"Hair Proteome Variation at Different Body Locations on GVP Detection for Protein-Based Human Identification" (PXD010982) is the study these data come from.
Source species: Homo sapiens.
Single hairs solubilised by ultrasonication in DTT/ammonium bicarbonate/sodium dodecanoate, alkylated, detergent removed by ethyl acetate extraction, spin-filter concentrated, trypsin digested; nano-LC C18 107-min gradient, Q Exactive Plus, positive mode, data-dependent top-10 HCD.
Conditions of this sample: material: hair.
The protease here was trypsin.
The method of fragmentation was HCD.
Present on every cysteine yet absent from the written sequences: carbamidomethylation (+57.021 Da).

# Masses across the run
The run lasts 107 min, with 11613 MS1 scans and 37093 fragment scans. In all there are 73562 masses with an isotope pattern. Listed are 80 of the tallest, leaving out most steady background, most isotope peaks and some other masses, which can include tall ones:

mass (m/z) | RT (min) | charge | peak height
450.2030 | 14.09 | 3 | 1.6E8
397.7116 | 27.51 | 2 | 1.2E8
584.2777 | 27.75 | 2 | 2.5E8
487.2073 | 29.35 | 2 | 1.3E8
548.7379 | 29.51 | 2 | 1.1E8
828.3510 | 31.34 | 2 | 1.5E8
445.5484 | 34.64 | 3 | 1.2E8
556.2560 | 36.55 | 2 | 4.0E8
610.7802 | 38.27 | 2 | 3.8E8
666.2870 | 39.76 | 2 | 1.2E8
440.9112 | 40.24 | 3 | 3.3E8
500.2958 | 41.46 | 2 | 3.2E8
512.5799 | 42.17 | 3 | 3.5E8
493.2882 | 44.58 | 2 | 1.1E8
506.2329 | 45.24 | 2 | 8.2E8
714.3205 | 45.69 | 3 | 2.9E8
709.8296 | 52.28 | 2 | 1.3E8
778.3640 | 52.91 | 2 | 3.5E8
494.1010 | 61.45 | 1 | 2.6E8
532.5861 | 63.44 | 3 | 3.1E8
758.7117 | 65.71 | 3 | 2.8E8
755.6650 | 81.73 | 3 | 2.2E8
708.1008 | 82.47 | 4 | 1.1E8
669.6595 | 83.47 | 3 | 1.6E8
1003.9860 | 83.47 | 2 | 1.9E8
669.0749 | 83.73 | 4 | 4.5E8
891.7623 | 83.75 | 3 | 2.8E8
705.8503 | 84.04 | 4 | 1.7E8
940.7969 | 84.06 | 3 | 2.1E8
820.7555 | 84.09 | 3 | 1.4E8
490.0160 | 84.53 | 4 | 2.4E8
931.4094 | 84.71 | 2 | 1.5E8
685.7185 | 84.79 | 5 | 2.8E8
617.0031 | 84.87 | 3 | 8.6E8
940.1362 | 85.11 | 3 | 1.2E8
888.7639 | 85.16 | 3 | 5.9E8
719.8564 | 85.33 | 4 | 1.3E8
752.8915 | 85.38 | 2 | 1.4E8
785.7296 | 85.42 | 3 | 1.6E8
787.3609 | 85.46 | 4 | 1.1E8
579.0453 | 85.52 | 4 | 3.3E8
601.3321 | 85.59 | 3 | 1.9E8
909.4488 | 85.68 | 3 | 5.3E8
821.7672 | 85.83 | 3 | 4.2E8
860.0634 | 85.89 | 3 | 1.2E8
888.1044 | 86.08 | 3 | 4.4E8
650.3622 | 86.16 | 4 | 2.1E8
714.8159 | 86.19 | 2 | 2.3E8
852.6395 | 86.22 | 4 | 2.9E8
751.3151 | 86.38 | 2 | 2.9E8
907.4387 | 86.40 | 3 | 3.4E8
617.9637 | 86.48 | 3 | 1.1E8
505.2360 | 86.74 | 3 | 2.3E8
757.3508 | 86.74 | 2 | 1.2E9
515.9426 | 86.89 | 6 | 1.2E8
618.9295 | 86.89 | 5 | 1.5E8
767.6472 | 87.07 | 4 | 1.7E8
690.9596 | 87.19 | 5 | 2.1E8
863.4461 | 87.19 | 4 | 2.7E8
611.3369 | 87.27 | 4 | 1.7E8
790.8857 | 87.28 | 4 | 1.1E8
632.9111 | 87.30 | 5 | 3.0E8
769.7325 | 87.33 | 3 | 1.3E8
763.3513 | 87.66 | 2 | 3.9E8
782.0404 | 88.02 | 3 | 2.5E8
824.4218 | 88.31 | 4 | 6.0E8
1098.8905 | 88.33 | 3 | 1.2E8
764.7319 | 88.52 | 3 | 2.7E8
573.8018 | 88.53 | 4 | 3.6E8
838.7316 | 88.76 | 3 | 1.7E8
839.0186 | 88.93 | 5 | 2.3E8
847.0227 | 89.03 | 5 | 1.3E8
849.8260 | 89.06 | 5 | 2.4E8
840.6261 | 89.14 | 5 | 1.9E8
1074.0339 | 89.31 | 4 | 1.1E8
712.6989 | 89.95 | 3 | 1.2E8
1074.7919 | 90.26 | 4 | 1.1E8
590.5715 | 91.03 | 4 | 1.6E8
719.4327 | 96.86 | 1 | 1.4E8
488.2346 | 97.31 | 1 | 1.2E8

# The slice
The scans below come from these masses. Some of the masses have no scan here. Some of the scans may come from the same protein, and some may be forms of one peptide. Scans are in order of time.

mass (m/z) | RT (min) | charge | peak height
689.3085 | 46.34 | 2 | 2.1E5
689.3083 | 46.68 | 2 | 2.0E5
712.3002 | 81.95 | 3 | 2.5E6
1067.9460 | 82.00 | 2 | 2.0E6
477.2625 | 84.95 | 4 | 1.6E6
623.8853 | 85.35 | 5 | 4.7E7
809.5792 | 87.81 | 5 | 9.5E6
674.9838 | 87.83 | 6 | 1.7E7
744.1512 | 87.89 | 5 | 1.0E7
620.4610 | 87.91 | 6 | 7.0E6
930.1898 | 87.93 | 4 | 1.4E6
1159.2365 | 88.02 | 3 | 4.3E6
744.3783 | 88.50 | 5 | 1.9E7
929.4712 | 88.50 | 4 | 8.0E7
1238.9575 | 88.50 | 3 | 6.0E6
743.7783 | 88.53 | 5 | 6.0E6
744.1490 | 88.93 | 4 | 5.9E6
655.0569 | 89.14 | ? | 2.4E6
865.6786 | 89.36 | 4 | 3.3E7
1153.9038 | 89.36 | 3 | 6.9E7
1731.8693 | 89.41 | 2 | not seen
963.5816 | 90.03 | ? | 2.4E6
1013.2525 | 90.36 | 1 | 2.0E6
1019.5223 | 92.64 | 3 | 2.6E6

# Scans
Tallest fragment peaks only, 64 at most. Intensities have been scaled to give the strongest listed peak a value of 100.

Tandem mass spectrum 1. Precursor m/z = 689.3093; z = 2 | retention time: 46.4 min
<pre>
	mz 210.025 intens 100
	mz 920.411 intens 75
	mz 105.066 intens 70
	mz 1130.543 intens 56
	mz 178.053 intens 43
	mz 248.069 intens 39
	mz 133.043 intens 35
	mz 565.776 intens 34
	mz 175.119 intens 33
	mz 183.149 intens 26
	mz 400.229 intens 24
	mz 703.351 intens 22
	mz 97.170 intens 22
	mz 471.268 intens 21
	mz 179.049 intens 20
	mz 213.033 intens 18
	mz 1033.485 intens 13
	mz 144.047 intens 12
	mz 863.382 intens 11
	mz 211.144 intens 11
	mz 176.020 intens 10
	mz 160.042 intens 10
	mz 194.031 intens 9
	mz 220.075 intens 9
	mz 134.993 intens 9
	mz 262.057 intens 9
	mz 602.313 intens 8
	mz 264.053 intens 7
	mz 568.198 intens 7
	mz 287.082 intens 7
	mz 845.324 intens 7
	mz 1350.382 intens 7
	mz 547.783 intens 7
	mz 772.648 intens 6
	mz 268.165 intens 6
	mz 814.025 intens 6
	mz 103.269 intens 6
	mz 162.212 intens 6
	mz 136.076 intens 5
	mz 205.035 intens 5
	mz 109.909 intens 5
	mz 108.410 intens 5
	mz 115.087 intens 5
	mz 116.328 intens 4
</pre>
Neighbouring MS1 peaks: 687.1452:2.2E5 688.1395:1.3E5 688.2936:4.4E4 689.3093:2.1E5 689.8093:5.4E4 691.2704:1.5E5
Call: SCPLGCTMAPGAR (0.99)
Protein: Keratin, type I cuticular Ha8 (KRT38, O76015) (or a close relative)
Marked peaks: 175.119 -> y(1), 400.229 -> y(4), 471.268 -> y(5), 602.313 -> y(6), 703.351 -> y(7), 863.382 -> y(8), 920.411 -> y(9), 1033.485 -> y(10), 1130.543 -> y(11), 565.776 -> y(11)²⁺, 248.069 -> b(2), 220.075 -> a(2), 183.149 -> int PL-CO, 211.144 -> int PL, 268.165 -> int PLG, 133.043 -> imm C(cam)

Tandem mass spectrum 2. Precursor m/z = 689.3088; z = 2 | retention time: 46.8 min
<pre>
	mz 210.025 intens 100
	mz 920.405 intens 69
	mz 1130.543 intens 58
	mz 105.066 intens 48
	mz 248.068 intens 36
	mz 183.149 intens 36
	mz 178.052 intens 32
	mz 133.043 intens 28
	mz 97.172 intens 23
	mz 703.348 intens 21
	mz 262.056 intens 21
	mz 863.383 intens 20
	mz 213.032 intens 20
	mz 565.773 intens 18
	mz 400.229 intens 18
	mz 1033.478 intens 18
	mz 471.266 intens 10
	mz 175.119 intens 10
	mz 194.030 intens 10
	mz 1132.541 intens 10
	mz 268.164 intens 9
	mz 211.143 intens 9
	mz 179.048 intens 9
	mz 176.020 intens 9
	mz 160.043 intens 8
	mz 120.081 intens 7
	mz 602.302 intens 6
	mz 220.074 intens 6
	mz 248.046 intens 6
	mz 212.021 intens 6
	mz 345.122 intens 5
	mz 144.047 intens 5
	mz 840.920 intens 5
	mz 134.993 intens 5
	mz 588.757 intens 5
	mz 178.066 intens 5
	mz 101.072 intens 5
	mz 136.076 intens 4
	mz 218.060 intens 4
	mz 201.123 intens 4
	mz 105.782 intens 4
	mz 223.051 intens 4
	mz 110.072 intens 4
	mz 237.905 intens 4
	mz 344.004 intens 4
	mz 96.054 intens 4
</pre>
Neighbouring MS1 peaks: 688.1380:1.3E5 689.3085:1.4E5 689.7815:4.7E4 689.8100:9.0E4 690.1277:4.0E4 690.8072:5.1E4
The same precursor as scan 1 and at about the same time. Shared peaks include that scan's y(5), y(6), y(7), y(8), y(9), y(10), y(11) and y(11)²⁺.
Call: SCPLGCTMAPGAR (0.99)
Protein: Keratin, type I cuticular Ha8 (KRT38, O76015) (or a close relative)
Marked peaks: 175.119 -> y(1), 400.229 -> y(4), 471.266 -> y(5), 602.302 -> y(6), 703.348 -> y(7), 863.383 -> y(8), 920.405 -> y(9), 1033.478 -> y(10), 1130.543 -> y(11), 565.773 -> y(11)²⁺, 248.068 -> b(2), 345.122 -> b(3), 220.074 -> a(2), 268.164 -> int PLG, 133.043 -> imm C(cam)

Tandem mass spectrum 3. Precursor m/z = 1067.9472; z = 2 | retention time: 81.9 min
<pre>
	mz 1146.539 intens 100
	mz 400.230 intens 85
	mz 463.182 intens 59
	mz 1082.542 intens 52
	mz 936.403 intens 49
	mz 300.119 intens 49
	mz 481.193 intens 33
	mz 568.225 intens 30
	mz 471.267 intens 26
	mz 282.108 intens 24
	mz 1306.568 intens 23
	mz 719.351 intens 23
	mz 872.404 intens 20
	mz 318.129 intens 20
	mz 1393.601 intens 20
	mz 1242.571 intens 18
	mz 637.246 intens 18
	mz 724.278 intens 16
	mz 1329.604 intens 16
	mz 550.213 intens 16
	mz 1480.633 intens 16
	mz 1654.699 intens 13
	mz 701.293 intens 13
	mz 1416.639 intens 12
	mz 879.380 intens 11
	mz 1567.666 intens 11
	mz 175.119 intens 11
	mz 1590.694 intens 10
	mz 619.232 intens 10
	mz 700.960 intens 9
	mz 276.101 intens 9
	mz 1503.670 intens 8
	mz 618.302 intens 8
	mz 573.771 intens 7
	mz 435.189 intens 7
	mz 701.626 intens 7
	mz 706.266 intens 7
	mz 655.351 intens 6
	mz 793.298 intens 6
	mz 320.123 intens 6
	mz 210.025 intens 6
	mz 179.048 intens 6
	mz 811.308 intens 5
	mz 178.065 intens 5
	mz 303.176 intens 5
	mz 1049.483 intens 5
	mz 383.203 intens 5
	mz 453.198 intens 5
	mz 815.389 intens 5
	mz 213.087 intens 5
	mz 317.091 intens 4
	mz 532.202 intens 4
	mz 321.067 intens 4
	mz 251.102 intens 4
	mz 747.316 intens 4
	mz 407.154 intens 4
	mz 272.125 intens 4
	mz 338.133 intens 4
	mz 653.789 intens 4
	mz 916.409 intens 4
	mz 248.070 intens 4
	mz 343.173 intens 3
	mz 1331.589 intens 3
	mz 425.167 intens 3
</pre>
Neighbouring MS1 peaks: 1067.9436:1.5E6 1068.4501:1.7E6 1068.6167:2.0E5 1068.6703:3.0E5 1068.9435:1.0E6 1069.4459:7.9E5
Against scan 1, this peptide measures about 757.28 Da heavier. The peaks in common include that scan's y(1), y(4) and y(5).
Call: (+42.01)-TSSYSSSSCPLGCTM(+15.99)APGAR (0.99)
Protein: Keratin, type I cuticular Ha8 (KRT38, O76015) (or a close relative)
Marked peaks: 175.119 -> y(1), 303.176 -> y(3), 400.230 -> y(4), 471.267 -> y(5), 618.302 -> y(6), 719.351 -> y(7), 879.380 -> y(8), 936.403 -> y(9), 1049.483 -> y(10), 1146.539 -> y(11), 573.771 -> y(11)²⁺, 1306.568 -> y(12), 653.789 -> y(12)²⁺, 1393.601 -> y(13), 1480.633 -> y(14), 1567.666 -> y(15), 1654.699 -> y(16), 318.129 -> b(3), 481.193 -> b(4), 568.225 -> b(5), 383.203 -> y(4)-NH3, 655.351 -> y(7)-CH4SO, 872.404 -> y(9)-CH4SO, 1082.542 -> y(11)-CH4SO, 1242.571 -> y(12)-CH4SO, 1329.604 -> y(13)-CH4SO, 1416.639 -> y(14)-CH4SO, 1503.670 -> y(15)-CH4SO, 1590.694 -> y(16)-CH4SO, 213.087 -> b(2)-H2O, 300.119 -> b(3)-H2O, 463.182 -> b(4)-H2O, 550.213 -> b(5)-H2O, 637.246 -> b(6)-H2O, 724.278 -> b(7)-H2O, 811.308 -> b(8)-H2O, 453.198 -> a(4), 248.070 -> int SC, 251.102 -> int SY, 320.123 -> int SSY-H2O, 338.133 -> int SSY, 425.167 -> int SSYS

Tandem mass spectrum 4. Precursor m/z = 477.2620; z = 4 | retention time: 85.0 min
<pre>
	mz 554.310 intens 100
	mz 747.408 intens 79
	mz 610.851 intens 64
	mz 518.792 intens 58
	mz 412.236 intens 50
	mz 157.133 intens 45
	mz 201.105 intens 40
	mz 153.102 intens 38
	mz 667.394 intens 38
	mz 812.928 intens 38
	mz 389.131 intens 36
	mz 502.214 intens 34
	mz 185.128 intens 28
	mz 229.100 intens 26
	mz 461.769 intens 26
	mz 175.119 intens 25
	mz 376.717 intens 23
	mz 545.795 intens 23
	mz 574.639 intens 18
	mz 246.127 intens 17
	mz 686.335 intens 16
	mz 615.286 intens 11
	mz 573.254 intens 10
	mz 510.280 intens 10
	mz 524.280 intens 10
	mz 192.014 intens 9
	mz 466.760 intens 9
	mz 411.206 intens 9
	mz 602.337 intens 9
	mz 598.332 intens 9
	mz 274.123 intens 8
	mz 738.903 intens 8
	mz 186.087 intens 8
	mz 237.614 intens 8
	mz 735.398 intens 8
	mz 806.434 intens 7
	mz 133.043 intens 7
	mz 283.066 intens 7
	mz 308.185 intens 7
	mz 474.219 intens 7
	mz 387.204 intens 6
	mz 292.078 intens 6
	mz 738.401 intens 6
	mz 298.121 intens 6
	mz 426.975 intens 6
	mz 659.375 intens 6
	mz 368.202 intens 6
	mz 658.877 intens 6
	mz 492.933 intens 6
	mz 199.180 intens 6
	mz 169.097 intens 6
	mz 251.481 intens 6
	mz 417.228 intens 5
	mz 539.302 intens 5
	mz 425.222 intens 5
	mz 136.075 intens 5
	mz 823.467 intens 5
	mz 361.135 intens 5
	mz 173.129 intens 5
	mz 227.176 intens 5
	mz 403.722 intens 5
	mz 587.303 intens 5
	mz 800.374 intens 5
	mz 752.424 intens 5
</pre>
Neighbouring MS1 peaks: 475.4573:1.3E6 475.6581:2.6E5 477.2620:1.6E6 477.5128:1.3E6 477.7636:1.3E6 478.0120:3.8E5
Call: IAPMCLLANVAHANRVR (0.99)
Protein: Keratin, type I cuticular Ha8 (KRT38, O76015) (or a close relative)
Marked peaks: 175.119 -> y(1), 308.185 -> y(5)²⁺, 752.424 -> y(6), 376.717 -> y(6)²⁺, 251.481 -> y(6)³⁺, 823.467 -> y(7), 412.236 -> y(7)²⁺, 461.769 -> y(8)²⁺, 518.792 -> y(9)²⁺, 554.310 -> y(10)²⁺, 610.851 -> y(11)²⁺, 667.394 -> y(12)²⁺, 747.408 -> y(13)²⁺, 812.928 -> y(14)²⁺, 574.639 -> y(15)³⁺, 185.128 -> b(2), 573.254 -> b(5), 686.335 -> b(6), 735.398 -> y(6)-NH3, 368.202 -> y(6)-NH3²⁺, 806.434 -> y(7)-NH3, 403.722 -> y(7)-NH3²⁺, 510.280 -> y(9)-NH3²⁺, 545.795 -> y(10)-NH3²⁺, 602.337 -> y(11)-NH3²⁺, 658.877 -> y(12)-NH3²⁺, 157.133 -> a(2), 169.097 -> int AP, 186.087 -> int AN, 199.180 -> int LL-CO, 201.105 -> int PM-CO, 227.176 -> int LL, 229.100 -> int PM, 246.127 -> int CL-CO, 274.123 -> int CL, 292.078 -> int MC, 387.204 -> int CLL, 389.131 -> int PMC, 502.214 -> int PMCL, 133.043 -> imm C(cam), 659.375 -> y(12)-NH3²⁺ iso1

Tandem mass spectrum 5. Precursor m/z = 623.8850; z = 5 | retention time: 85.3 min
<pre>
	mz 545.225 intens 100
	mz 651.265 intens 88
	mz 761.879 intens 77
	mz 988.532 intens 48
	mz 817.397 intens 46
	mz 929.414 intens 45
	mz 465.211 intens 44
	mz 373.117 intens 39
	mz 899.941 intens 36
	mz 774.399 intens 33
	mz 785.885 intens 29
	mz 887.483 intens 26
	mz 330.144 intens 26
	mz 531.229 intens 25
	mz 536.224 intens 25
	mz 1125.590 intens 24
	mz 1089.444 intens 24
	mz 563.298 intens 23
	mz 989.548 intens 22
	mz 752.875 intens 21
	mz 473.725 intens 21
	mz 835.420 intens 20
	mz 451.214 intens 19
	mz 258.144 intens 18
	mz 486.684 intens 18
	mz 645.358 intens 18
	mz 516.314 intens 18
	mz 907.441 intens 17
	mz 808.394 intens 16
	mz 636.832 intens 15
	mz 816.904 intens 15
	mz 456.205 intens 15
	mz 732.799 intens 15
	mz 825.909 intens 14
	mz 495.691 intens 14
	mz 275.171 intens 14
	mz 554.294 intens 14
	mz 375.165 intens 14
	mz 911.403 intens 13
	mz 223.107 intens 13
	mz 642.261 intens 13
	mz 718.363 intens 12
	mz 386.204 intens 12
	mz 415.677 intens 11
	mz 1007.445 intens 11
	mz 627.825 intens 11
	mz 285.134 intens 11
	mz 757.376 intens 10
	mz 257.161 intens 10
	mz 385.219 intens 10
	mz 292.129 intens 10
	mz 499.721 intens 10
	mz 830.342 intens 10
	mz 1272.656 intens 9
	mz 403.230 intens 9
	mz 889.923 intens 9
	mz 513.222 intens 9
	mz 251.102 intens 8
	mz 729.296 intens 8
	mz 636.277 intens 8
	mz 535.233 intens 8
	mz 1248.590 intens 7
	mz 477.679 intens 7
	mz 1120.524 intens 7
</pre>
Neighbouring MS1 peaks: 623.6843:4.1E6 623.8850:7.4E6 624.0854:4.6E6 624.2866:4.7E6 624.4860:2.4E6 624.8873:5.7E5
Call: SKCHESTVCPDYQSYFHTIEELQQK at M+1 (0.99)
Protein: Keratin, type I cuticular Ha8 (KRT38, O76015) (or a close relative)
Marked peaks: 275.171 -> y(2), 403.230 -> y(3), 516.314 -> y(4), 645.358 -> y(5), 774.399 -> y(6), 887.483 -> y(7), 988.532 -> y(8), 1125.590 -> y(9), 563.298 -> y(9)²⁺, 1272.656 -> y(10), 636.832 -> y(10)²⁺, 718.363 -> y(11)²⁺, 761.879 -> y(12)²⁺, 825.909 -> y(13)²⁺, 907.441 -> y(14)²⁺, 513.222 -> b(4), 642.261 -> b(5), 729.296 -> b(6), 830.342 -> b(7), 415.677 -> b(7)²⁺, 929.414 -> b(8), 465.211 -> b(8)²⁺, 1089.444 -> b(9), 545.225 -> b(9)²⁺, 651.265 -> b(11)²⁺, 732.799 -> b(12)²⁺, 257.161 -> y(2)-H2O, 258.144 -> y(2)-NH3, 385.219 -> y(3)-H2O, 386.204 -> y(3)-NH3, 757.376 -> y(6)-NH3, 554.294 -> y(9)-H2O²⁺, 627.825 -> y(10)-H2O²⁺, 752.875 -> y(12)-H2O²⁺, 816.904 -> y(13)-H2O²⁺, 817.397 -> y(13)-NH3²⁺, 911.403 -> b(8)-H2O, 456.205 -> b(8)-H2O²⁺, 536.224 -> b(9)-H2O²⁺, 223.107 -> int SY-CO, 251.102 -> int SY, 285.134 -> int FH, 292.129 -> int YQ, 373.117 -> int CPD, 535.233 -> int SYFH

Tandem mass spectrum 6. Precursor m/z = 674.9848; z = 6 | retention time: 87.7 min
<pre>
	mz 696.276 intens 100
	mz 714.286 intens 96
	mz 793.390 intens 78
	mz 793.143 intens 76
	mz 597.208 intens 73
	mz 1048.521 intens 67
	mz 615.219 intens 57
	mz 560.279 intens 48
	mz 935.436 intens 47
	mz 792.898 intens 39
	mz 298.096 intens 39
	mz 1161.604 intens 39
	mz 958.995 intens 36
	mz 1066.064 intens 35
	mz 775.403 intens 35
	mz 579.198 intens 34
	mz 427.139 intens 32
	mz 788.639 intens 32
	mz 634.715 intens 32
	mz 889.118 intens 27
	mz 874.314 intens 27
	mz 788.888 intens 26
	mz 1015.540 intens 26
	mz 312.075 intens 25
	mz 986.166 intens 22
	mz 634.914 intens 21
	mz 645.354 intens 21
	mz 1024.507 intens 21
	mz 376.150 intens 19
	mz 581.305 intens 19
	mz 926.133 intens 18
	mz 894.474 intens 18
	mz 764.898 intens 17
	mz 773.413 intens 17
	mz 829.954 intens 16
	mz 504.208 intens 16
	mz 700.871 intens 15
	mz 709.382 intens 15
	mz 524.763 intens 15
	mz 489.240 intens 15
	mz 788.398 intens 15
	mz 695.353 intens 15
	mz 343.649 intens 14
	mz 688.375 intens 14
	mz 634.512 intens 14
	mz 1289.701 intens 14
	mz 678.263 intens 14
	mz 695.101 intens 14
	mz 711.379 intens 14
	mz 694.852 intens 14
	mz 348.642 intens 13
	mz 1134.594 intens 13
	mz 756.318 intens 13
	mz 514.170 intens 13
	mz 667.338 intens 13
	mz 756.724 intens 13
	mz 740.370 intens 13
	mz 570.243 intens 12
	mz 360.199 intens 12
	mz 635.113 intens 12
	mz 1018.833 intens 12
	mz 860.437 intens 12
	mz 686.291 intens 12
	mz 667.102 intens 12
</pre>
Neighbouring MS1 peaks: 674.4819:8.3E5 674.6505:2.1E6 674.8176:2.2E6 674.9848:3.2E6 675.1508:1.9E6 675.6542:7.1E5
Call: CHESTVCPDYQSYFHTIEELQQKILCSKAENAR at M+3 (0.98)
Protein: Keratin, type I cuticular Ha8 (KRT38, O76015) (or a close relative)
Marked peaks: 360.199 -> y(3), 489.240 -> y(4), 560.279 -> y(5), 688.375 -> y(6), 775.403 -> y(7), 935.436 -> y(8), 1048.521 -> y(9), 524.763 -> y(9)²⁺, 1161.604 -> y(10), 581.305 -> y(10)²⁺, 1289.701 -> y(11), 645.354 -> y(11)²⁺, 709.382 -> y(12)²⁺, 773.413 -> y(13)²⁺, 829.954 -> y(14)²⁺, 894.474 -> y(15)²⁺, 958.995 -> y(16)²⁺, 1015.540 -> y(17)²⁺, 1066.064 -> y(18)²⁺, 1134.594 -> y(19)²⁺, 756.724 -> y(19)³⁺, 889.118 -> y(22)³⁺, 986.166 -> y(24)³⁺, 1024.507 -> y(25)³⁺, 298.096 -> b(2), 427.139 -> b(3), 514.170 -> b(4), 615.219 -> b(5), 714.286 -> b(6), 874.314 -> b(7), 700.871 -> y(12)-NH3²⁺, 764.898 -> y(13)-NH3²⁺, 597.208 -> b(5)-H2O, 696.276 -> b(6)-H2O, 348.642 -> b(6)-H2O²⁺, 686.291 -> a(6), 376.150 -> int PDY, 504.208 -> int PDYQ

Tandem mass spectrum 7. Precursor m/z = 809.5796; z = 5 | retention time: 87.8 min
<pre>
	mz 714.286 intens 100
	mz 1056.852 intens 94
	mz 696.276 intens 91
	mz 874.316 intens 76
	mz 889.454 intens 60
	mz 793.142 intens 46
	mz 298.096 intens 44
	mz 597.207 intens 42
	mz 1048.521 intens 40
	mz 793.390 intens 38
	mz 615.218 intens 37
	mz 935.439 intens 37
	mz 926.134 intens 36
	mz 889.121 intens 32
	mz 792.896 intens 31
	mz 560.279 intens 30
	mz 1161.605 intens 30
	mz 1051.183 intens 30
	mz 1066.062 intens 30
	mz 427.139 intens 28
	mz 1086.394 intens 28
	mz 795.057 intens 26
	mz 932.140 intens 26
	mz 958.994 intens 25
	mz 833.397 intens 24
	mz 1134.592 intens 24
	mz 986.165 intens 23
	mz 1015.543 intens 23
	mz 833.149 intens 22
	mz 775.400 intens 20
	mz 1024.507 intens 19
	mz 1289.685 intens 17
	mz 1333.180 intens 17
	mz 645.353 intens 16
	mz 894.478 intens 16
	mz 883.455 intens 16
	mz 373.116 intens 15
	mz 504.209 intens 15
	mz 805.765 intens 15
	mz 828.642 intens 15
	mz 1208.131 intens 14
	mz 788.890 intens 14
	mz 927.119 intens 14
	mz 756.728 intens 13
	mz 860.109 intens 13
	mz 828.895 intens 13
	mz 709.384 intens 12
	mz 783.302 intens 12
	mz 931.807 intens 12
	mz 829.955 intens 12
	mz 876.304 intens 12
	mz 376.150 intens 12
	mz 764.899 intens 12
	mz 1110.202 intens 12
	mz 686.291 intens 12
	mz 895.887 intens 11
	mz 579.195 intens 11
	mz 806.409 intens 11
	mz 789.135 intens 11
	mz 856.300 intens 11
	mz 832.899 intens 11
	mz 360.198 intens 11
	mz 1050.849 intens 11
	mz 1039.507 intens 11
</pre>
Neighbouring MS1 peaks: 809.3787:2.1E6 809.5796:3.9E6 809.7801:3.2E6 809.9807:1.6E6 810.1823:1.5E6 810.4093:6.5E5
Call: CHESTVCPDYQSYFHTIEELQQKILCSKAENAR at M+2 (0.98)
Protein: Keratin, type I cuticular Ha8 (KRT38, O76015) (or a close relative)
Marked peaks: 360.198 -> y(3), 560.279 -> y(5), 775.400 -> y(7), 935.439 -> y(8), 1048.521 -> y(9), 1161.605 -> y(10), 1289.685 -> y(11), 645.353 -> y(11)²⁺, 709.384 -> y(12)²⁺, 829.955 -> y(14)²⁺, 894.478 -> y(15)²⁺, 958.994 -> y(16)²⁺, 1015.543 -> y(17)²⁺, 1066.062 -> y(18)²⁺, 1134.592 -> y(19)²⁺, 756.728 -> y(19)³⁺, 1208.131 -> y(20)²⁺, 805.765 -> y(20)³⁺, 860.109 -> y(21)³⁺, 1333.180 -> y(22)²⁺, 889.121 -> y(22)³⁺, 931.807 -> y(23)³⁺, 986.165 -> y(24)³⁺, 1024.507 -> y(25)³⁺, 1056.852 -> y(26)³⁺, 1110.202 -> y(27)³⁺, 298.096 -> b(2), 427.139 -> b(3), 615.218 -> b(5), 714.286 -> b(6), 874.316 -> b(7), 1086.394 -> b(9), 764.899 -> y(13)-NH3²⁺, 597.207 -> b(5)-H2O, 696.276 -> b(6)-H2O, 856.300 -> b(7)-H2O, 686.291 -> a(6), 373.116 -> int CPD, 376.150 -> int PDY, 504.209 -> int PDYQ, 889.454 -> y(22)³⁺ iso1, 932.140 -> y(23)³⁺ iso1

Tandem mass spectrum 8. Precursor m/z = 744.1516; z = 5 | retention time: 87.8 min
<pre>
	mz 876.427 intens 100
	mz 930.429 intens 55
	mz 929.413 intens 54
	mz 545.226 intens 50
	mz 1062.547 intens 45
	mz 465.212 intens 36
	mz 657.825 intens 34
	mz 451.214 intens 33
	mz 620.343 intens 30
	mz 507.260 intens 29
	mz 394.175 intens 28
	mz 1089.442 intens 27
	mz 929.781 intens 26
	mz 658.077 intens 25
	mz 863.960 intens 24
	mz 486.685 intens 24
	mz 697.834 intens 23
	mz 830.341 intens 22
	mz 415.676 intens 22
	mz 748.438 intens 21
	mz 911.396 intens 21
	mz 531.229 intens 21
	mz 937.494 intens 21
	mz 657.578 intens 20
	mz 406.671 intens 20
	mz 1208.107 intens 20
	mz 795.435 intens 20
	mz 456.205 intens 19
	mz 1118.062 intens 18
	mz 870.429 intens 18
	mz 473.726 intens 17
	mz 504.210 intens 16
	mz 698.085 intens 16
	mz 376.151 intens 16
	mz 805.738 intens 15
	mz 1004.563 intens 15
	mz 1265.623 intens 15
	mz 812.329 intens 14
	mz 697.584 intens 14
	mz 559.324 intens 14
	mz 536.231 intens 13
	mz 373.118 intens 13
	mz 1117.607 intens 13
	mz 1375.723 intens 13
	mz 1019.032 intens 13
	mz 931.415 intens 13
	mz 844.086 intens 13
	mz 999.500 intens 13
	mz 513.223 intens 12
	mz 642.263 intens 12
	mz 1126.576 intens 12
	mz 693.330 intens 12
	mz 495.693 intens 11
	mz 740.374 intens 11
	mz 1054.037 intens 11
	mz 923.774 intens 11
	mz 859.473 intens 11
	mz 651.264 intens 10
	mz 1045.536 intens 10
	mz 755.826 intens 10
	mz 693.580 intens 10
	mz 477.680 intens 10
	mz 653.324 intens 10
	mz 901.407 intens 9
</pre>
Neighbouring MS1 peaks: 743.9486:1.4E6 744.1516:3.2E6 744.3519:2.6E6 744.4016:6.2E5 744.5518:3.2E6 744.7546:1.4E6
Call: SKCHESTVCPDYQSYFHTIEELQQKILCSK at M+1 (0.99)
Protein: Keratin, type I cuticular Ha8 (KRT38, O76015) (or a close relative)
Marked peaks: 394.175 -> y(3), 507.260 -> y(4), 620.343 -> y(5), 748.438 -> y(6), 1004.563 -> y(8), 559.324 -> y(9)²⁺, 1375.723 -> y(11), 795.435 -> y(13)²⁺, 863.960 -> y(14)²⁺, 937.494 -> y(15)²⁺, 1019.032 -> y(16)²⁺, 1062.547 -> y(17)²⁺, 1126.576 -> y(18)²⁺, 1208.107 -> y(19)²⁺, 805.738 -> y(19)³⁺, 1265.623 -> y(20)²⁺, 844.086 -> y(20)³⁺, 876.427 -> y(21)³⁺, 929.781 -> y(22)³⁺, 513.223 -> b(4), 642.263 -> b(5), 830.341 -> b(7), 415.676 -> b(7)²⁺, 929.413 -> b(8), 465.212 -> b(8)²⁺, 1089.442 -> b(9), 545.226 -> b(9)²⁺, 651.264 -> b(11)²⁺, 859.473 -> y(7)-NH3, 1054.037 -> y(17)-NH3²⁺, 1118.062 -> y(18)-NH3²⁺, 812.329 -> b(7)-H2O, 406.671 -> b(7)-H2O²⁺, 911.396 -> b(8)-H2O, 456.205 -> b(8)-H2O²⁺, 373.118 -> int CPD, 376.151 -> int PDY, 504.210 -> int PDYQ

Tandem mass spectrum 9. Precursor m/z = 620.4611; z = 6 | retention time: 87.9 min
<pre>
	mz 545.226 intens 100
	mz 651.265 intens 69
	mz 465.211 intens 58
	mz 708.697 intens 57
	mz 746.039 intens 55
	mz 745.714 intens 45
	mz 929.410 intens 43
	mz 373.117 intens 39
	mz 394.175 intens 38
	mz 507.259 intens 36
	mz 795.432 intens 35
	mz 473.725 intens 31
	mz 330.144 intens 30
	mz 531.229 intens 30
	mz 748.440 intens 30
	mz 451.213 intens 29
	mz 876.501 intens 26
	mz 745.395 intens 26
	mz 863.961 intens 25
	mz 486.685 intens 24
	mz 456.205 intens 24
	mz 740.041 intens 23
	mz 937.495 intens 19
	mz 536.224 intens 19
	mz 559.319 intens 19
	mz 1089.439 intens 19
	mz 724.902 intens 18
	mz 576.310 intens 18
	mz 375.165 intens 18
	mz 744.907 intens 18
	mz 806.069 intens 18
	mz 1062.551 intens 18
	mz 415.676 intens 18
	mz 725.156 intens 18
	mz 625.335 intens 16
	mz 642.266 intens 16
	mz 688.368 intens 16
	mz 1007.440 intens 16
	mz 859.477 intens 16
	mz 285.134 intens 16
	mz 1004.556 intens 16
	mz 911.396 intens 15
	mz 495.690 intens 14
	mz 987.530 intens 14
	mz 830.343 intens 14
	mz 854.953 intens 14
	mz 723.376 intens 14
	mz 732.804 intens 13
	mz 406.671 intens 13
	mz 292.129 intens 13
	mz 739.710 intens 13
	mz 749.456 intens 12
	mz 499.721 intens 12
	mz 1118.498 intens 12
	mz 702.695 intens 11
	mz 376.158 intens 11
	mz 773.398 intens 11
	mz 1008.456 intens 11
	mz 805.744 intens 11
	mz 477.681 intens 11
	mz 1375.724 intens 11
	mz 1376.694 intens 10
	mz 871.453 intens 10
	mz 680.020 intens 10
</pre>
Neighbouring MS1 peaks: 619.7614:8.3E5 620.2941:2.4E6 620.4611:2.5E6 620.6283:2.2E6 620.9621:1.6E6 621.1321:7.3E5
Call: SKCHESTVCPDYQSYFHTIEELQQKILCSK at M+2 (0.99)
Protein: Keratin, type I cuticular Ha8 (KRT38, O76015) (or a close relative)
Marked peaks: 394.175 -> y(3), 507.259 -> y(4), 748.440 -> y(6), 876.501 -> y(7), 1004.556 -> y(8), 559.319 -> y(9)²⁺, 1375.724 -> y(11), 688.368 -> y(11)²⁺, 744.907 -> y(12)²⁺, 795.432 -> y(13)²⁺, 863.961 -> y(14)²⁺, 576.310 -> y(14)³⁺, 937.495 -> y(15)²⁺, 625.335 -> y(15)³⁺, 1062.551 -> y(17)²⁺, 708.697 -> y(17)³⁺, 805.744 -> y(19)³⁺, 642.266 -> b(5), 830.343 -> b(7), 415.676 -> b(7)²⁺, 929.410 -> b(8), 465.211 -> b(8)²⁺, 1089.439 -> b(9), 545.226 -> b(9)²⁺, 651.265 -> b(11)²⁺, 732.804 -> b(12)²⁺, 859.477 -> y(7)-NH3, 987.530 -> y(8)-NH3, 854.953 -> y(14)-H2O²⁺, 406.671 -> b(7)-H2O²⁺, 911.396 -> b(8)-H2O, 456.205 -> b(8)-H2O²⁺, 536.224 -> b(9)-H2O²⁺, 285.134 -> int FH, 292.129 -> int YQ, 373.117 -> int CPD

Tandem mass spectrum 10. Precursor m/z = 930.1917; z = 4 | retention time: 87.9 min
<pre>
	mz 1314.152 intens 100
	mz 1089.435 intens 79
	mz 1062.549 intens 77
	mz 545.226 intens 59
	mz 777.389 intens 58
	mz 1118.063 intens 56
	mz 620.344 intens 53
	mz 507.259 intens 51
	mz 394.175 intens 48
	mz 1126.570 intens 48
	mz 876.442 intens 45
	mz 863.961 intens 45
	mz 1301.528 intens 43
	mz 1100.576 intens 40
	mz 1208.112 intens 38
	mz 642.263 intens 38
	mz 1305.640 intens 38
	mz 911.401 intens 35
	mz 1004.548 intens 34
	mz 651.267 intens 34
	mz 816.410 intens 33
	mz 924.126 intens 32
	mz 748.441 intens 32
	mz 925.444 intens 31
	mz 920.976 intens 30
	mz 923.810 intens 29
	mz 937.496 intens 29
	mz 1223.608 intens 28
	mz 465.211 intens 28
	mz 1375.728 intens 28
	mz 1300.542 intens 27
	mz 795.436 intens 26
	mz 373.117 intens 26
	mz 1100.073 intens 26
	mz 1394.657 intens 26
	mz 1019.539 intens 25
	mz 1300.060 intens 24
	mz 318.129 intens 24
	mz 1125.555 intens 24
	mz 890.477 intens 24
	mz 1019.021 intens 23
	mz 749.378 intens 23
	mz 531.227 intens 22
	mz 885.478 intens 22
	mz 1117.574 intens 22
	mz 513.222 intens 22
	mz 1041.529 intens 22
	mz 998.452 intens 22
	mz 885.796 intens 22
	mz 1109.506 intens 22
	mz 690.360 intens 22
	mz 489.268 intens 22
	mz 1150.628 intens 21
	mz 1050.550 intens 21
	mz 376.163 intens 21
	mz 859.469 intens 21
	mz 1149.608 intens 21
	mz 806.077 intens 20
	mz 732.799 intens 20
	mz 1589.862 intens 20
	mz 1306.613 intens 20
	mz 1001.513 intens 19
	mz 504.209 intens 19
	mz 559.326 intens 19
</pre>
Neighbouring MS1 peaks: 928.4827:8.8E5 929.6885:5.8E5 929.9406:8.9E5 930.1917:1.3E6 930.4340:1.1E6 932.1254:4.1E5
Call: SKCHESTVCPDYQSYFHTIEELQQKILCSK at M+2 (0.99)
Protein: Keratin, type I cuticular Ha8 (KRT38, O76015) (or a close relative)
Marked peaks: 394.175 -> y(3), 507.259 -> y(4), 620.344 -> y(5), 748.441 -> y(6), 1004.548 -> y(8), 559.326 -> y(9)²⁺, 1375.728 -> y(11), 1589.862 -> y(13), 795.436 -> y(13)²⁺, 863.961 -> y(14)²⁺, 937.496 -> y(15)²⁺, 1019.021 -> y(16)²⁺, 1062.549 -> y(17)²⁺, 1126.570 -> y(18)²⁺, 1208.112 -> y(19)²⁺, 1314.152 -> y(21)²⁺, 876.442 -> y(21)³⁺, 376.163 -> b(3), 513.222 -> b(4), 642.263 -> b(5), 465.211 -> b(8)²⁺, 1089.435 -> b(9), 545.226 -> b(9)²⁺, 1301.528 -> b(11), 651.267 -> b(11)²⁺, 732.799 -> b(12)²⁺, 1300.060 -> b(21)²⁺, 859.469 -> y(7)-NH3, 1117.574 -> y(18)-H2O²⁺, 1118.063 -> y(18)-NH3²⁺, 1305.640 -> y(21)-NH3²⁺, 911.401 -> b(8)-H2O, 925.444 -> prec-NH3⁴⁺, 318.129 -> int EST, 373.117 -> int CPD, 504.209 -> int PDYQ

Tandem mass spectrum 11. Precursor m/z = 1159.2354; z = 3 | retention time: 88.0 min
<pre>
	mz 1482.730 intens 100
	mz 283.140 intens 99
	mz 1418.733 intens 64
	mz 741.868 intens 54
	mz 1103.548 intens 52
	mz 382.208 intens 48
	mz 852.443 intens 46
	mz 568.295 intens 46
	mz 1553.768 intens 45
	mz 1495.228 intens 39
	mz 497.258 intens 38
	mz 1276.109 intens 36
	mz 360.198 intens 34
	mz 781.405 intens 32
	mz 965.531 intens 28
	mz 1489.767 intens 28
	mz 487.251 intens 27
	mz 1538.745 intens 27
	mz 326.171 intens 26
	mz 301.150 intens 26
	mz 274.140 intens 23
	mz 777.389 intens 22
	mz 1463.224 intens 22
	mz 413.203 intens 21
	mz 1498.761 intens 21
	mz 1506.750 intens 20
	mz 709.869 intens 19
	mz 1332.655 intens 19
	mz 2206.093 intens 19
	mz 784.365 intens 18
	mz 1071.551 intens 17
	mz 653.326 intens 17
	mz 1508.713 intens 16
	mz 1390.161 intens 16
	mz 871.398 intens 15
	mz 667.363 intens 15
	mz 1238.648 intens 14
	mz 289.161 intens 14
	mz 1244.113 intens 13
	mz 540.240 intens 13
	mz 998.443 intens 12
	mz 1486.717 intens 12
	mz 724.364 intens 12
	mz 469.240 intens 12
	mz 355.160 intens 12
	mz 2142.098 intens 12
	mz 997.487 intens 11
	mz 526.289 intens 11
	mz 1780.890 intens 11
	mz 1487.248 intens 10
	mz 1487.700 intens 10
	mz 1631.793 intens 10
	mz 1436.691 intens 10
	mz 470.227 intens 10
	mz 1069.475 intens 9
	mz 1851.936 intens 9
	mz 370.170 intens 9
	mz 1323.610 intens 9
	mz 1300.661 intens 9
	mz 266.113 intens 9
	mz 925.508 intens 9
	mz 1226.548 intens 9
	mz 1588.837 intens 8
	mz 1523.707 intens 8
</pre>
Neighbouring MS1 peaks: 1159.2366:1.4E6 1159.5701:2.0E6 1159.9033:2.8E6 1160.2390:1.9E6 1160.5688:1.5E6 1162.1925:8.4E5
Call: NVSVSPIDIGCQPGAEANIAPM(+15.99)CLLANVAHANR (0.98)
Protein: Keratin, type I cuticular Ha8 (KRT38, O76015) (or a close relative)
Marked peaks: 289.161 -> y(2), 360.198 -> y(3), 497.258 -> y(4), 568.295 -> y(5), 667.363 -> y(6), 781.405 -> y(7), 852.443 -> y(8), 965.531 -> y(9), 1238.648 -> y(11), 1482.730 -> y(13), 741.868 -> y(13)²⁺, 1553.768 -> y(14), 777.389 -> y(14)²⁺, 1780.890 -> y(16), 1851.936 -> y(17), 2206.093 -> y(21), 1103.548 -> y(21)²⁺, 1276.109 -> y(24)²⁺, 1332.655 -> y(25)²⁺, 1390.161 -> y(26)²⁺, 1495.228 -> y(28)²⁺, 1538.745 -> y(29)²⁺, 1631.793 -> y(31)²⁺, 301.150 -> b(3), 487.251 -> b(5), 925.508 -> b(9), 1418.733 -> y(13)-CH4SO, 709.869 -> y(13)-CH4SO²⁺, 1489.767 -> y(14)-CH4SO, 2142.098 -> y(21)-CH4SO, 1071.551 -> y(21)-CH4SO²⁺, 1463.224 -> y(28)-CH4SO²⁺, 1486.717 -> y(28)-NH3²⁺, 1506.750 -> y(29)-CH4SO²⁺, 283.140 -> b(3)-H2O, 382.208 -> b(4)-H2O, 469.240 -> b(5)-H2O, 470.227 -> b(5)-NH3, 274.140 -> int SVS, 326.171 -> int PID, 355.160 -> int PGAE, 413.203 -> int SPID, 540.240 -> int PGAEAN

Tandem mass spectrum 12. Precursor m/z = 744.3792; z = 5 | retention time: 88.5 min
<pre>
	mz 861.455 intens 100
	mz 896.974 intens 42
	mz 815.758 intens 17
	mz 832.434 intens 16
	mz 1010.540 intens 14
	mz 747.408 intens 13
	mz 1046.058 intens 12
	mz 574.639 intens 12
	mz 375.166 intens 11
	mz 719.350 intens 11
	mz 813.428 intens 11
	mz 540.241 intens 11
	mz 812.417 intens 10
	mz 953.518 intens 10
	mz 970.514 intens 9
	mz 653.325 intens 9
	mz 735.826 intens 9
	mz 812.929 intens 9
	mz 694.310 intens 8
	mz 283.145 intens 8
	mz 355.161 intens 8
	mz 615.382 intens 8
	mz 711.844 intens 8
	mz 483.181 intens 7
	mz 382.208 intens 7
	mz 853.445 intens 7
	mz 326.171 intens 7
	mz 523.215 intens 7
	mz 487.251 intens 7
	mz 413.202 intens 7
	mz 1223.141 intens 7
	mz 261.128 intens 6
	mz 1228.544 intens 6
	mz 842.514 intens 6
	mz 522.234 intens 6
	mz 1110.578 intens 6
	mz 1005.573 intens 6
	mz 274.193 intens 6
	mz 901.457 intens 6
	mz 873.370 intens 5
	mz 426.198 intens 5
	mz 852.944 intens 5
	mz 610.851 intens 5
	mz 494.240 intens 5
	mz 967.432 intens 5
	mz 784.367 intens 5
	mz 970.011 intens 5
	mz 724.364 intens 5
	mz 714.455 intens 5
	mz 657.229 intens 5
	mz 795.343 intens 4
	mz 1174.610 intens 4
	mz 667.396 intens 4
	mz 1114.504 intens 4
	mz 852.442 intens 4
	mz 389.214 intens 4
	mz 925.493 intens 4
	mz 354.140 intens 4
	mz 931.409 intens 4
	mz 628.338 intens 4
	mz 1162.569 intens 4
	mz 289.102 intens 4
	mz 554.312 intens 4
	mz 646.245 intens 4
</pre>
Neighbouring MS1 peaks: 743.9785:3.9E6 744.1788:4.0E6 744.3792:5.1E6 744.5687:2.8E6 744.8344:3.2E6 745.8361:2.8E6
Call: NVSVSPIDIGCQPGAEANIAPMCLLANVAHANRVR at M+3 (0.95)
Protein: Keratin, type I cuticular Ha8 (KRT38, O76015) (or a close relative)
Marked peaks: 554.312 -> y(10)²⁺, 610.851 -> y(11)²⁺, 667.396 -> y(12)²⁺, 747.408 -> y(13)²⁺, 812.929 -> y(14)²⁺, 861.455 -> y(15)²⁺, 574.639 -> y(15)³⁺, 896.974 -> y(16)²⁺, 953.518 -> y(17)²⁺, 1010.540 -> y(18)²⁺, 1046.058 -> y(19)²⁺, 1110.578 -> y(20)²⁺, 1174.610 -> y(22)²⁺, 1223.141 -> y(23)²⁺, 815.758 -> y(23)³⁺, 487.251 -> b(5), 812.417 -> b(8), 925.493 -> b(9), 852.944 -> y(15)-NH3²⁺, 382.208 -> b(4)-H2O, 326.171 -> int PID, 355.161 -> int PGAE, 413.202 -> int SPID, 426.198 -> int PGAEA, 540.241 -> int PGAEAN, 813.428 -> y(14)²⁺ iso1, 853.445 -> y(15)-NH3²⁺ iso1

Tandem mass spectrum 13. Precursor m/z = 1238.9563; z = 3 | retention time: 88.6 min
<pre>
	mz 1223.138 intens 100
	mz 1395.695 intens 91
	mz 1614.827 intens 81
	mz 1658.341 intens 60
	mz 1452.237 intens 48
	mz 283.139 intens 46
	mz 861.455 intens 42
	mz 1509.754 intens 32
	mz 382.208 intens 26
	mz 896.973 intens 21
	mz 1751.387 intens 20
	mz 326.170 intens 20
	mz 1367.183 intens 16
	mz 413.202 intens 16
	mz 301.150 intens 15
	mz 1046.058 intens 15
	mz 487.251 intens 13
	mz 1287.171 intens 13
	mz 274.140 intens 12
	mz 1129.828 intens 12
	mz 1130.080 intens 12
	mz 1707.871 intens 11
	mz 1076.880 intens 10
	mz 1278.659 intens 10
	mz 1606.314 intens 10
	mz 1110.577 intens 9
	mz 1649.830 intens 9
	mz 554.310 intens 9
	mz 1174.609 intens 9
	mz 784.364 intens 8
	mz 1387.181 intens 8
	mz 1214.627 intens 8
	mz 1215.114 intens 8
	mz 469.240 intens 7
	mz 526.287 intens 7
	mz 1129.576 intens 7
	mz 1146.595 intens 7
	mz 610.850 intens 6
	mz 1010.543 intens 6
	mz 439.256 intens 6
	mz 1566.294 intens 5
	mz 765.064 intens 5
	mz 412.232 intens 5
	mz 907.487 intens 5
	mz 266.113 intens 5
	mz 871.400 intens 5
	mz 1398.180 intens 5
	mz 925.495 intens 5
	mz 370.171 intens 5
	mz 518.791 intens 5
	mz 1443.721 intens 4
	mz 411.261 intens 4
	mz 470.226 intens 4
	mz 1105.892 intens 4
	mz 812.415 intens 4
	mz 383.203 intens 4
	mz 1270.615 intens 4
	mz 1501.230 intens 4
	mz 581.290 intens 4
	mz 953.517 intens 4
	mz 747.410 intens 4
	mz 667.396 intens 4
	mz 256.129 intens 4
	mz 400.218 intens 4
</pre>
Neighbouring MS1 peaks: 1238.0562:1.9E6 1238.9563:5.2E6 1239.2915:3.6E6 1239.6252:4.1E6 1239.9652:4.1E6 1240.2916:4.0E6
Against scan 4, the neutral mass is about 1808.83 Da heavier. The peaks in common include that scan's y(7)²⁺, y(9)²⁺, y(10)²⁺, y(11)²⁺, y(12)²⁺ and y(13)²⁺.
Call: NVSVSPIDIGCQPGAEANIAPMCLLANVAHANRVR (0.99)
Protein: Keratin, type I cuticular Ha8 (KRT38, O76015) (or a close relative)
Marked peaks: 412.232 -> y(7)²⁺, 518.791 -> y(9)²⁺, 554.310 -> y(10)²⁺, 610.850 -> y(11)²⁺, 667.396 -> y(12)²⁺, 747.410 -> y(13)²⁺, 861.455 -> y(15)²⁺, 896.973 -> y(16)²⁺, 953.517 -> y(17)²⁺, 1010.543 -> y(18)²⁺, 1046.058 -> y(19)²⁺, 1110.577 -> y(20)²⁺, 1174.609 -> y(22)²⁺, 1223.138 -> y(23)²⁺, 1287.171 -> y(24)²⁺, 1367.183 -> y(25)²⁺, 1395.695 -> y(26)²⁺, 1452.237 -> y(27)²⁺, 1509.754 -> y(28)²⁺, 1566.294 -> y(29)²⁺, 1614.827 -> y(30)²⁺, 1658.341 -> y(31)²⁺, 1707.871 -> y(32)²⁺, 1751.387 -> y(33)²⁺, 301.150 -> b(3), 400.218 -> b(4), 487.251 -> b(5), 812.415 -> b(8), 925.495 -> b(9), 1270.615 -> b(12), 1214.627 -> y(23)-NH3²⁺, 1278.659 -> y(24)-NH3²⁺, 1387.181 -> y(26)-NH3²⁺, 1443.721 -> y(27)-NH3²⁺, 1501.230 -> y(28)-NH3²⁺, 1606.314 -> y(30)-NH3²⁺, 1649.830 -> y(31)-NH3²⁺, 283.139 -> b(3)-H2O, 382.208 -> b(4)-H2O, 469.240 -> b(5)-H2O, 470.226 -> b(5)-NH3, 907.487 -> b(9)-H2O, 256.129 -> int SVS-H2O, 274.140 -> int SVS, 326.170 -> int PID, 413.202 -> int SPID, 439.256 -> int PIDI

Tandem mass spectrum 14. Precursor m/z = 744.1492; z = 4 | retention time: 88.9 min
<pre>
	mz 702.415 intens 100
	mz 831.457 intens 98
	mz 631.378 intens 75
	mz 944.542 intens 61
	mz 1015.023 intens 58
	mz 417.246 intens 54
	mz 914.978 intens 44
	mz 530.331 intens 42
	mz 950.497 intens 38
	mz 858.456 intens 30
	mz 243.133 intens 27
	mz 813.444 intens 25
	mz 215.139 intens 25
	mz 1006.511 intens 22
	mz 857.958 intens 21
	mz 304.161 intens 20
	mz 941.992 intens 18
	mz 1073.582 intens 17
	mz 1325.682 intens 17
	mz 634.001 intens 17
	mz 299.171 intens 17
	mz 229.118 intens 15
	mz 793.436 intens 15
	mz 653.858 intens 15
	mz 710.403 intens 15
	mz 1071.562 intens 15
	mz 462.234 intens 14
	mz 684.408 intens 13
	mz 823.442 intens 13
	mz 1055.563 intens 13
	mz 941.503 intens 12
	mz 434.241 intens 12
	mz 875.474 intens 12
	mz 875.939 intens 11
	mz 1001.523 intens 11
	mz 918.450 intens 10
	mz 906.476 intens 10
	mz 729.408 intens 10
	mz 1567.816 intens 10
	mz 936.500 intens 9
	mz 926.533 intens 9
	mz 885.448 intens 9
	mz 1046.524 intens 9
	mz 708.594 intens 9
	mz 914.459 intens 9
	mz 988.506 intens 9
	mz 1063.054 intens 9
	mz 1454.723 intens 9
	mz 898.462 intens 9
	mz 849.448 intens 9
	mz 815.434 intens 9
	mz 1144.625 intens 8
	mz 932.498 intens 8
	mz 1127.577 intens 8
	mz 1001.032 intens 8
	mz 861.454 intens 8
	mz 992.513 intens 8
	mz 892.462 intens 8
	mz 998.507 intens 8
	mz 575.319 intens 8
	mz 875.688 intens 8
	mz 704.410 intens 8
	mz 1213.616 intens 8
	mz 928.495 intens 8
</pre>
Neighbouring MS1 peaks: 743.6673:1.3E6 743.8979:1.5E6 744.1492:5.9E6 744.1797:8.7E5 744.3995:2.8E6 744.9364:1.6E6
Call: LANYLEKVRQLEQENAELEATLLER at M+1 (0.99)
Protein: Keratin, type I cuticular Ha8 (KRT38, O76015) (or a close relative)
Marked peaks: 304.161 -> y(2), 417.246 -> y(3), 530.331 -> y(4), 631.378 -> y(5), 702.415 -> y(6), 831.457 -> y(7), 944.542 -> y(8), 1073.582 -> y(9), 1144.625 -> y(10), 299.171 -> b(3), 462.234 -> b(4), 575.319 -> b(5), 729.408 -> b(12)²⁺, 793.436 -> b(13)²⁺, 857.958 -> b(14)²⁺, 914.978 -> b(15)²⁺, 950.497 -> b(16)²⁺, 634.001 -> b(16)³⁺, 1015.023 -> b(17)²⁺, 1071.562 -> b(18)²⁺, 684.408 -> y(6)-H2O, 813.444 -> y(7)-H2O, 926.533 -> y(8)-H2O, 1055.563 -> y(9)-H2O, 815.434 -> b(7)-NH3, 849.448 -> b(14)-NH3²⁺, 906.476 -> b(15)-NH3²⁺, 941.503 -> b(16)-H2O²⁺, 941.992 -> b(16)-NH3²⁺, 1006.511 -> b(17)-NH3²⁺, 1063.054 -> b(18)-NH3²⁺, 1213.616 -> b(21)-NH3²⁺, 434.241 -> a(4), 215.139 -> int TL, 243.133 -> int LE, 858.456 -> b(14)²⁺ iso1

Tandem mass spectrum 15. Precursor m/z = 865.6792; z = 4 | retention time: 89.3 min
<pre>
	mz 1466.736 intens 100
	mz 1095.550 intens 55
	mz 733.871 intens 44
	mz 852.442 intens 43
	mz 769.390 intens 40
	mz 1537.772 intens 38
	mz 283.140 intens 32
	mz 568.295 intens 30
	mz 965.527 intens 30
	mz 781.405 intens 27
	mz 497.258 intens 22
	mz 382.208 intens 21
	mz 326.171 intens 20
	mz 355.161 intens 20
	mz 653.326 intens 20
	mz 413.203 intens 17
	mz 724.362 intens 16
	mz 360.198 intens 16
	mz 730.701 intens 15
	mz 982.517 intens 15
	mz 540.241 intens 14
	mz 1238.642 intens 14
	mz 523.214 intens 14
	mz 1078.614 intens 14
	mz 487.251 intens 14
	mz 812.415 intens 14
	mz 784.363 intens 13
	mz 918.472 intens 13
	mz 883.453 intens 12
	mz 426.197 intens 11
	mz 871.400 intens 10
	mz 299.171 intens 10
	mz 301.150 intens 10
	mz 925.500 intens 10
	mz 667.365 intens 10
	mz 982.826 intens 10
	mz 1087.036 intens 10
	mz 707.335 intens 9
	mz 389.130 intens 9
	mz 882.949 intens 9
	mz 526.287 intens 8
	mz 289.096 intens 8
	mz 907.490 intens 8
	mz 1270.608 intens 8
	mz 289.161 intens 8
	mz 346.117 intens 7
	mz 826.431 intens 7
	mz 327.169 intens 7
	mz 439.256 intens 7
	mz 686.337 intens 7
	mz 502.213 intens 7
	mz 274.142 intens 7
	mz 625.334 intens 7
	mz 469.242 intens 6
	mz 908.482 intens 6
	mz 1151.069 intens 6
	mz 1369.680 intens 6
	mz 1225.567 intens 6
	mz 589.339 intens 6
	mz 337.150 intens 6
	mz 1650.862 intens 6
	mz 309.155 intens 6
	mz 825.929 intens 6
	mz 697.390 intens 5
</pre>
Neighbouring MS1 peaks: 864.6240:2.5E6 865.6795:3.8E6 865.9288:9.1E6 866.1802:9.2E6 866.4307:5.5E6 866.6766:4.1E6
Relative to scan 11, the neutral mass is about 16.00 Da lighter. Shared peaks include scan 11's y(3), y(4), y(5), y(6), y(7), y(8), y(9) and y(11). Shifted by that mass, divided by the ion's charge: scan 11's y(13) to 1466.736, y(13)²⁺ to 733.871, y(14) to 1537.772, y(14)²⁺ to 769.390, y(21)²⁺ to 1095.550.
Call: NVSVSPIDIGCQPGAEANIAPMCLLANVAHANR (0.99)
Protein: Keratin, type I cuticular Ha8 (KRT38, O76015) (or a close relative)
Marked peaks: 289.161 -> y(2), 360.198 -> y(3), 497.258 -> y(4), 568.295 -> y(5), 667.365 -> y(6), 781.405 -> y(7), 852.442 -> y(8), 965.527 -> y(9), 1078.614 -> y(10), 1238.642 -> y(11), 1369.680 -> y(12), 1466.736 -> y(13), 733.871 -> y(13)²⁺, 1537.772 -> y(14), 769.390 -> y(14)²⁺, 1650.862 -> y(15), 825.929 -> y(15)²⁺, 882.949 -> y(16)²⁺, 918.472 -> y(17)²⁺, 1095.550 -> y(21)²⁺, 730.701 -> y(21)³⁺, 301.150 -> b(3), 487.251 -> b(5), 697.390 -> b(7), 812.415 -> b(8), 925.500 -> b(9), 982.517 -> b(10), 1270.608 -> b(12), 1087.036 -> y(21)-NH3²⁺, 1151.069 -> y(22)-NH3²⁺, 283.140 -> b(3)-H2O, 382.208 -> b(4)-H2O, 469.242 -> b(5)-H2O, 907.490 -> b(9)-H2O, 274.142 -> int SVS, 289.096 -> int CQ, 299.171 -> int ANI, 326.171 -> int PID, 346.117 -> int GCQ, 355.161 -> int PGAE, 389.130 -> int PMC, 413.203 -> int SPID, 426.197 -> int PGAEA, 439.256 -> int PIDI, 502.213 -> int PMCL, 540.241 -> int PGAEAN, 686.337 -> int PMCLLA, 826.431 -> y(15)²⁺ iso1, 883.453 -> y(16)²⁺ iso1

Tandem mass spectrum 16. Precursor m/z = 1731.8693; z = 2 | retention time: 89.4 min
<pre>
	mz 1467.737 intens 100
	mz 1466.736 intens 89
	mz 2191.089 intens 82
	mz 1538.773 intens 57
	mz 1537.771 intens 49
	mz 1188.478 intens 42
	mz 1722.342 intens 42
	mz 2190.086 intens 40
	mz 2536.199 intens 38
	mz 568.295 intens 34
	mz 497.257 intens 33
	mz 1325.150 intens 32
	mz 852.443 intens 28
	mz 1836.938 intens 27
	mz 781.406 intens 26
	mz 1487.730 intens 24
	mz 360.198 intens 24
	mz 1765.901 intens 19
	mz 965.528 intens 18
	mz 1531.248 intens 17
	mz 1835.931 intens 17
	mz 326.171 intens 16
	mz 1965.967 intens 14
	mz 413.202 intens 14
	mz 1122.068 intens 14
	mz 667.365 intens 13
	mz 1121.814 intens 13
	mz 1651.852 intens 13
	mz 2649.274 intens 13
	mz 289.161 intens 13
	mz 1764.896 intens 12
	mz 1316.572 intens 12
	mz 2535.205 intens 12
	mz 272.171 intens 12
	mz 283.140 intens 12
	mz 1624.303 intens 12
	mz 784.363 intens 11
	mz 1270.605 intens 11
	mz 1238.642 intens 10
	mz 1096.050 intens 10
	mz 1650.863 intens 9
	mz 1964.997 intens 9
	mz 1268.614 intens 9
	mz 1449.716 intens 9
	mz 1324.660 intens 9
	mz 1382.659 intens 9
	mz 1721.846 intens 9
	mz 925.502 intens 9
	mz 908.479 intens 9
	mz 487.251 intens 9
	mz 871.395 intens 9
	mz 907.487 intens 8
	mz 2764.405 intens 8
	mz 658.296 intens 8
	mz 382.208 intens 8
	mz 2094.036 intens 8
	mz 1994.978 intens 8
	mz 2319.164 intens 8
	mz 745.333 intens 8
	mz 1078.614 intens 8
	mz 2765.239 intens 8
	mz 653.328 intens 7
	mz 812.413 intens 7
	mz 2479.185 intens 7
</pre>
Call: NVSVSPIDIGCQPGAEAN(+0.98)IAPMCLLANVAHANR at M+2 (0.85); or something else (0.15)
Protein: Keratin, type I cuticular Ha8 (KRT38, O76015) (or a close relative)
Marked peaks: 289.161 -> y(2), 360.198 -> y(3), 497.257 -> y(4), 568.295 -> y(5), 667.365 -> y(6), 781.406 -> y(7), 852.443 -> y(8), 965.528 -> y(9), 1078.614 -> y(10), 1238.642 -> y(11), 1466.736 -> y(13), 1537.771 -> y(14), 1650.863 -> y(15), 1765.901 -> y(16), 1836.938 -> y(17), 1965.967 -> y(18), 2094.036 -> y(20), 2191.089 -> y(21), 1096.050 -> y(21)²⁺, 2319.164 -> y(22), 2479.185 -> y(23), 2536.199 -> y(24), 1268.614 -> y(24)²⁺, 2649.274 -> y(25), 1325.150 -> y(25)²⁺, 1382.659 -> y(26)²⁺, 1487.730 -> y(28)²⁺, 1531.248 -> y(29)²⁺, 1624.303 -> y(31)²⁺, 487.251 -> b(5), 812.413 -> b(8), 925.502 -> b(9), 1270.605 -> b(12), 1994.978 -> b(20), 1449.716 -> y(13)-NH3, 283.140 -> b(3)-H2O, 382.208 -> b(4)-H2O, 907.487 -> b(9)-H2O, 908.479 -> b(9)-NH3, 1721.846 -> prec-H2O²⁺, 1722.342 -> prec-NH3²⁺, 326.171 -> int PID, 413.202 -> int SPID, 1467.737 -> y(13) iso1, 1538.773 -> y(14) iso1, 1651.852 -> y(15) iso1

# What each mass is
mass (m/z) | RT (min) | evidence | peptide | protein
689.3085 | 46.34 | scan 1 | SCPLGCTMAPGAR | KRT38 (or a close relative)
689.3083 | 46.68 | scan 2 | SCPLGCTMAPGAR | KRT38 (or a close relative)
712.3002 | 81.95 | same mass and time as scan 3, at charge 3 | (+42.01)-TSSYSSSSCPLGCTM(+15.99)APGAR | KRT38 (or a close relative)
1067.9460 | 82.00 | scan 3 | (+42.01)-TSSYSSSSCPLGCTM(+15.99)APGAR | KRT38 (or a close relative)
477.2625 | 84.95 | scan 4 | IAPMCLLANVAHANRVR | KRT38 (or a close relative)
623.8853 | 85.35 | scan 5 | SKCHESTVCPDYQSYFHTIEELQQK at M+1 | KRT38 (or a close relative)
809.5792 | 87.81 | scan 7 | CHESTVCPDYQSYFHTIEELQQKILCSKAENAR at M+2 | KRT38 (or a close relative)
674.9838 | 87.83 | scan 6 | CHESTVCPDYQSYFHTIEELQQKILCSKAENAR at M+3 | KRT38 (or a close relative)
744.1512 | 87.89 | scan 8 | SKCHESTVCPDYQSYFHTIEELQQKILCSK at M+1 | KRT38 (or a close relative)
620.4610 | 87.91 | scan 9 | SKCHESTVCPDYQSYFHTIEELQQKILCSK at M+2 | KRT38 (or a close relative)
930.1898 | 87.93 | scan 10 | SKCHESTVCPDYQSYFHTIEELQQKILCSK at M+2 | KRT38 (or a close relative)
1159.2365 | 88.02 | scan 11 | NVSVSPIDIGCQPGAEANIAPM(+15.99)CLLANVAHANR | KRT38 (or a close relative)
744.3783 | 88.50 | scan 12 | NVSVSPIDIGCQPGAEANIAPMCLLANVAHANRVR at M+3 | KRT38 (or a close relative)
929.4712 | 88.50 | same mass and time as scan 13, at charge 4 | NVSVSPIDIGCQPGAEANIAPMCLLANVAHANRVR | KRT38 (or a close relative)
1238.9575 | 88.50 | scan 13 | NVSVSPIDIGCQPGAEANIAPMCLLANVAHANRVR | KRT38 (or a close relative)
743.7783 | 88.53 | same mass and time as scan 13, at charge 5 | NVSVSPIDIGCQPGAEANIAPMCLLANVAHANRVR | KRT38 (or a close relative)
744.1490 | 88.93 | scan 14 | LANYLEKVRQLEQENAELEATLLER at M+1 | KRT38 (or a close relative)
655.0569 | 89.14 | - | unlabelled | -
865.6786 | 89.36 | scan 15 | NVSVSPIDIGCQPGAEANIAPMCLLANVAHANR | KRT38 (or a close relative)
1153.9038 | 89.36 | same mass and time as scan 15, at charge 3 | NVSVSPIDIGCQPGAEANIAPMCLLANVAHANR | KRT38 (or a close relative)
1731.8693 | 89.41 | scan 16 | NVSVSPIDIGCQPGAEAN(+0.98)IAPMCLLANVAHANR at M+2 | KRT38 (or a close relative)
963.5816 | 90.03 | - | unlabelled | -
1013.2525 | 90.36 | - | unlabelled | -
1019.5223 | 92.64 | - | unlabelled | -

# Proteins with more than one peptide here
- Scans 1, 2, 3, 4, 5, 6, 7, 8, 9, 10, 11, 12, 13, 14, 15 and 16: 9 peptides of Keratin, type I cuticular Ha8 (KRT38, O76015). These scans cover residues 2-56 and 115-174 of its 456 residues. 1 of the peptides could also come from a close relative.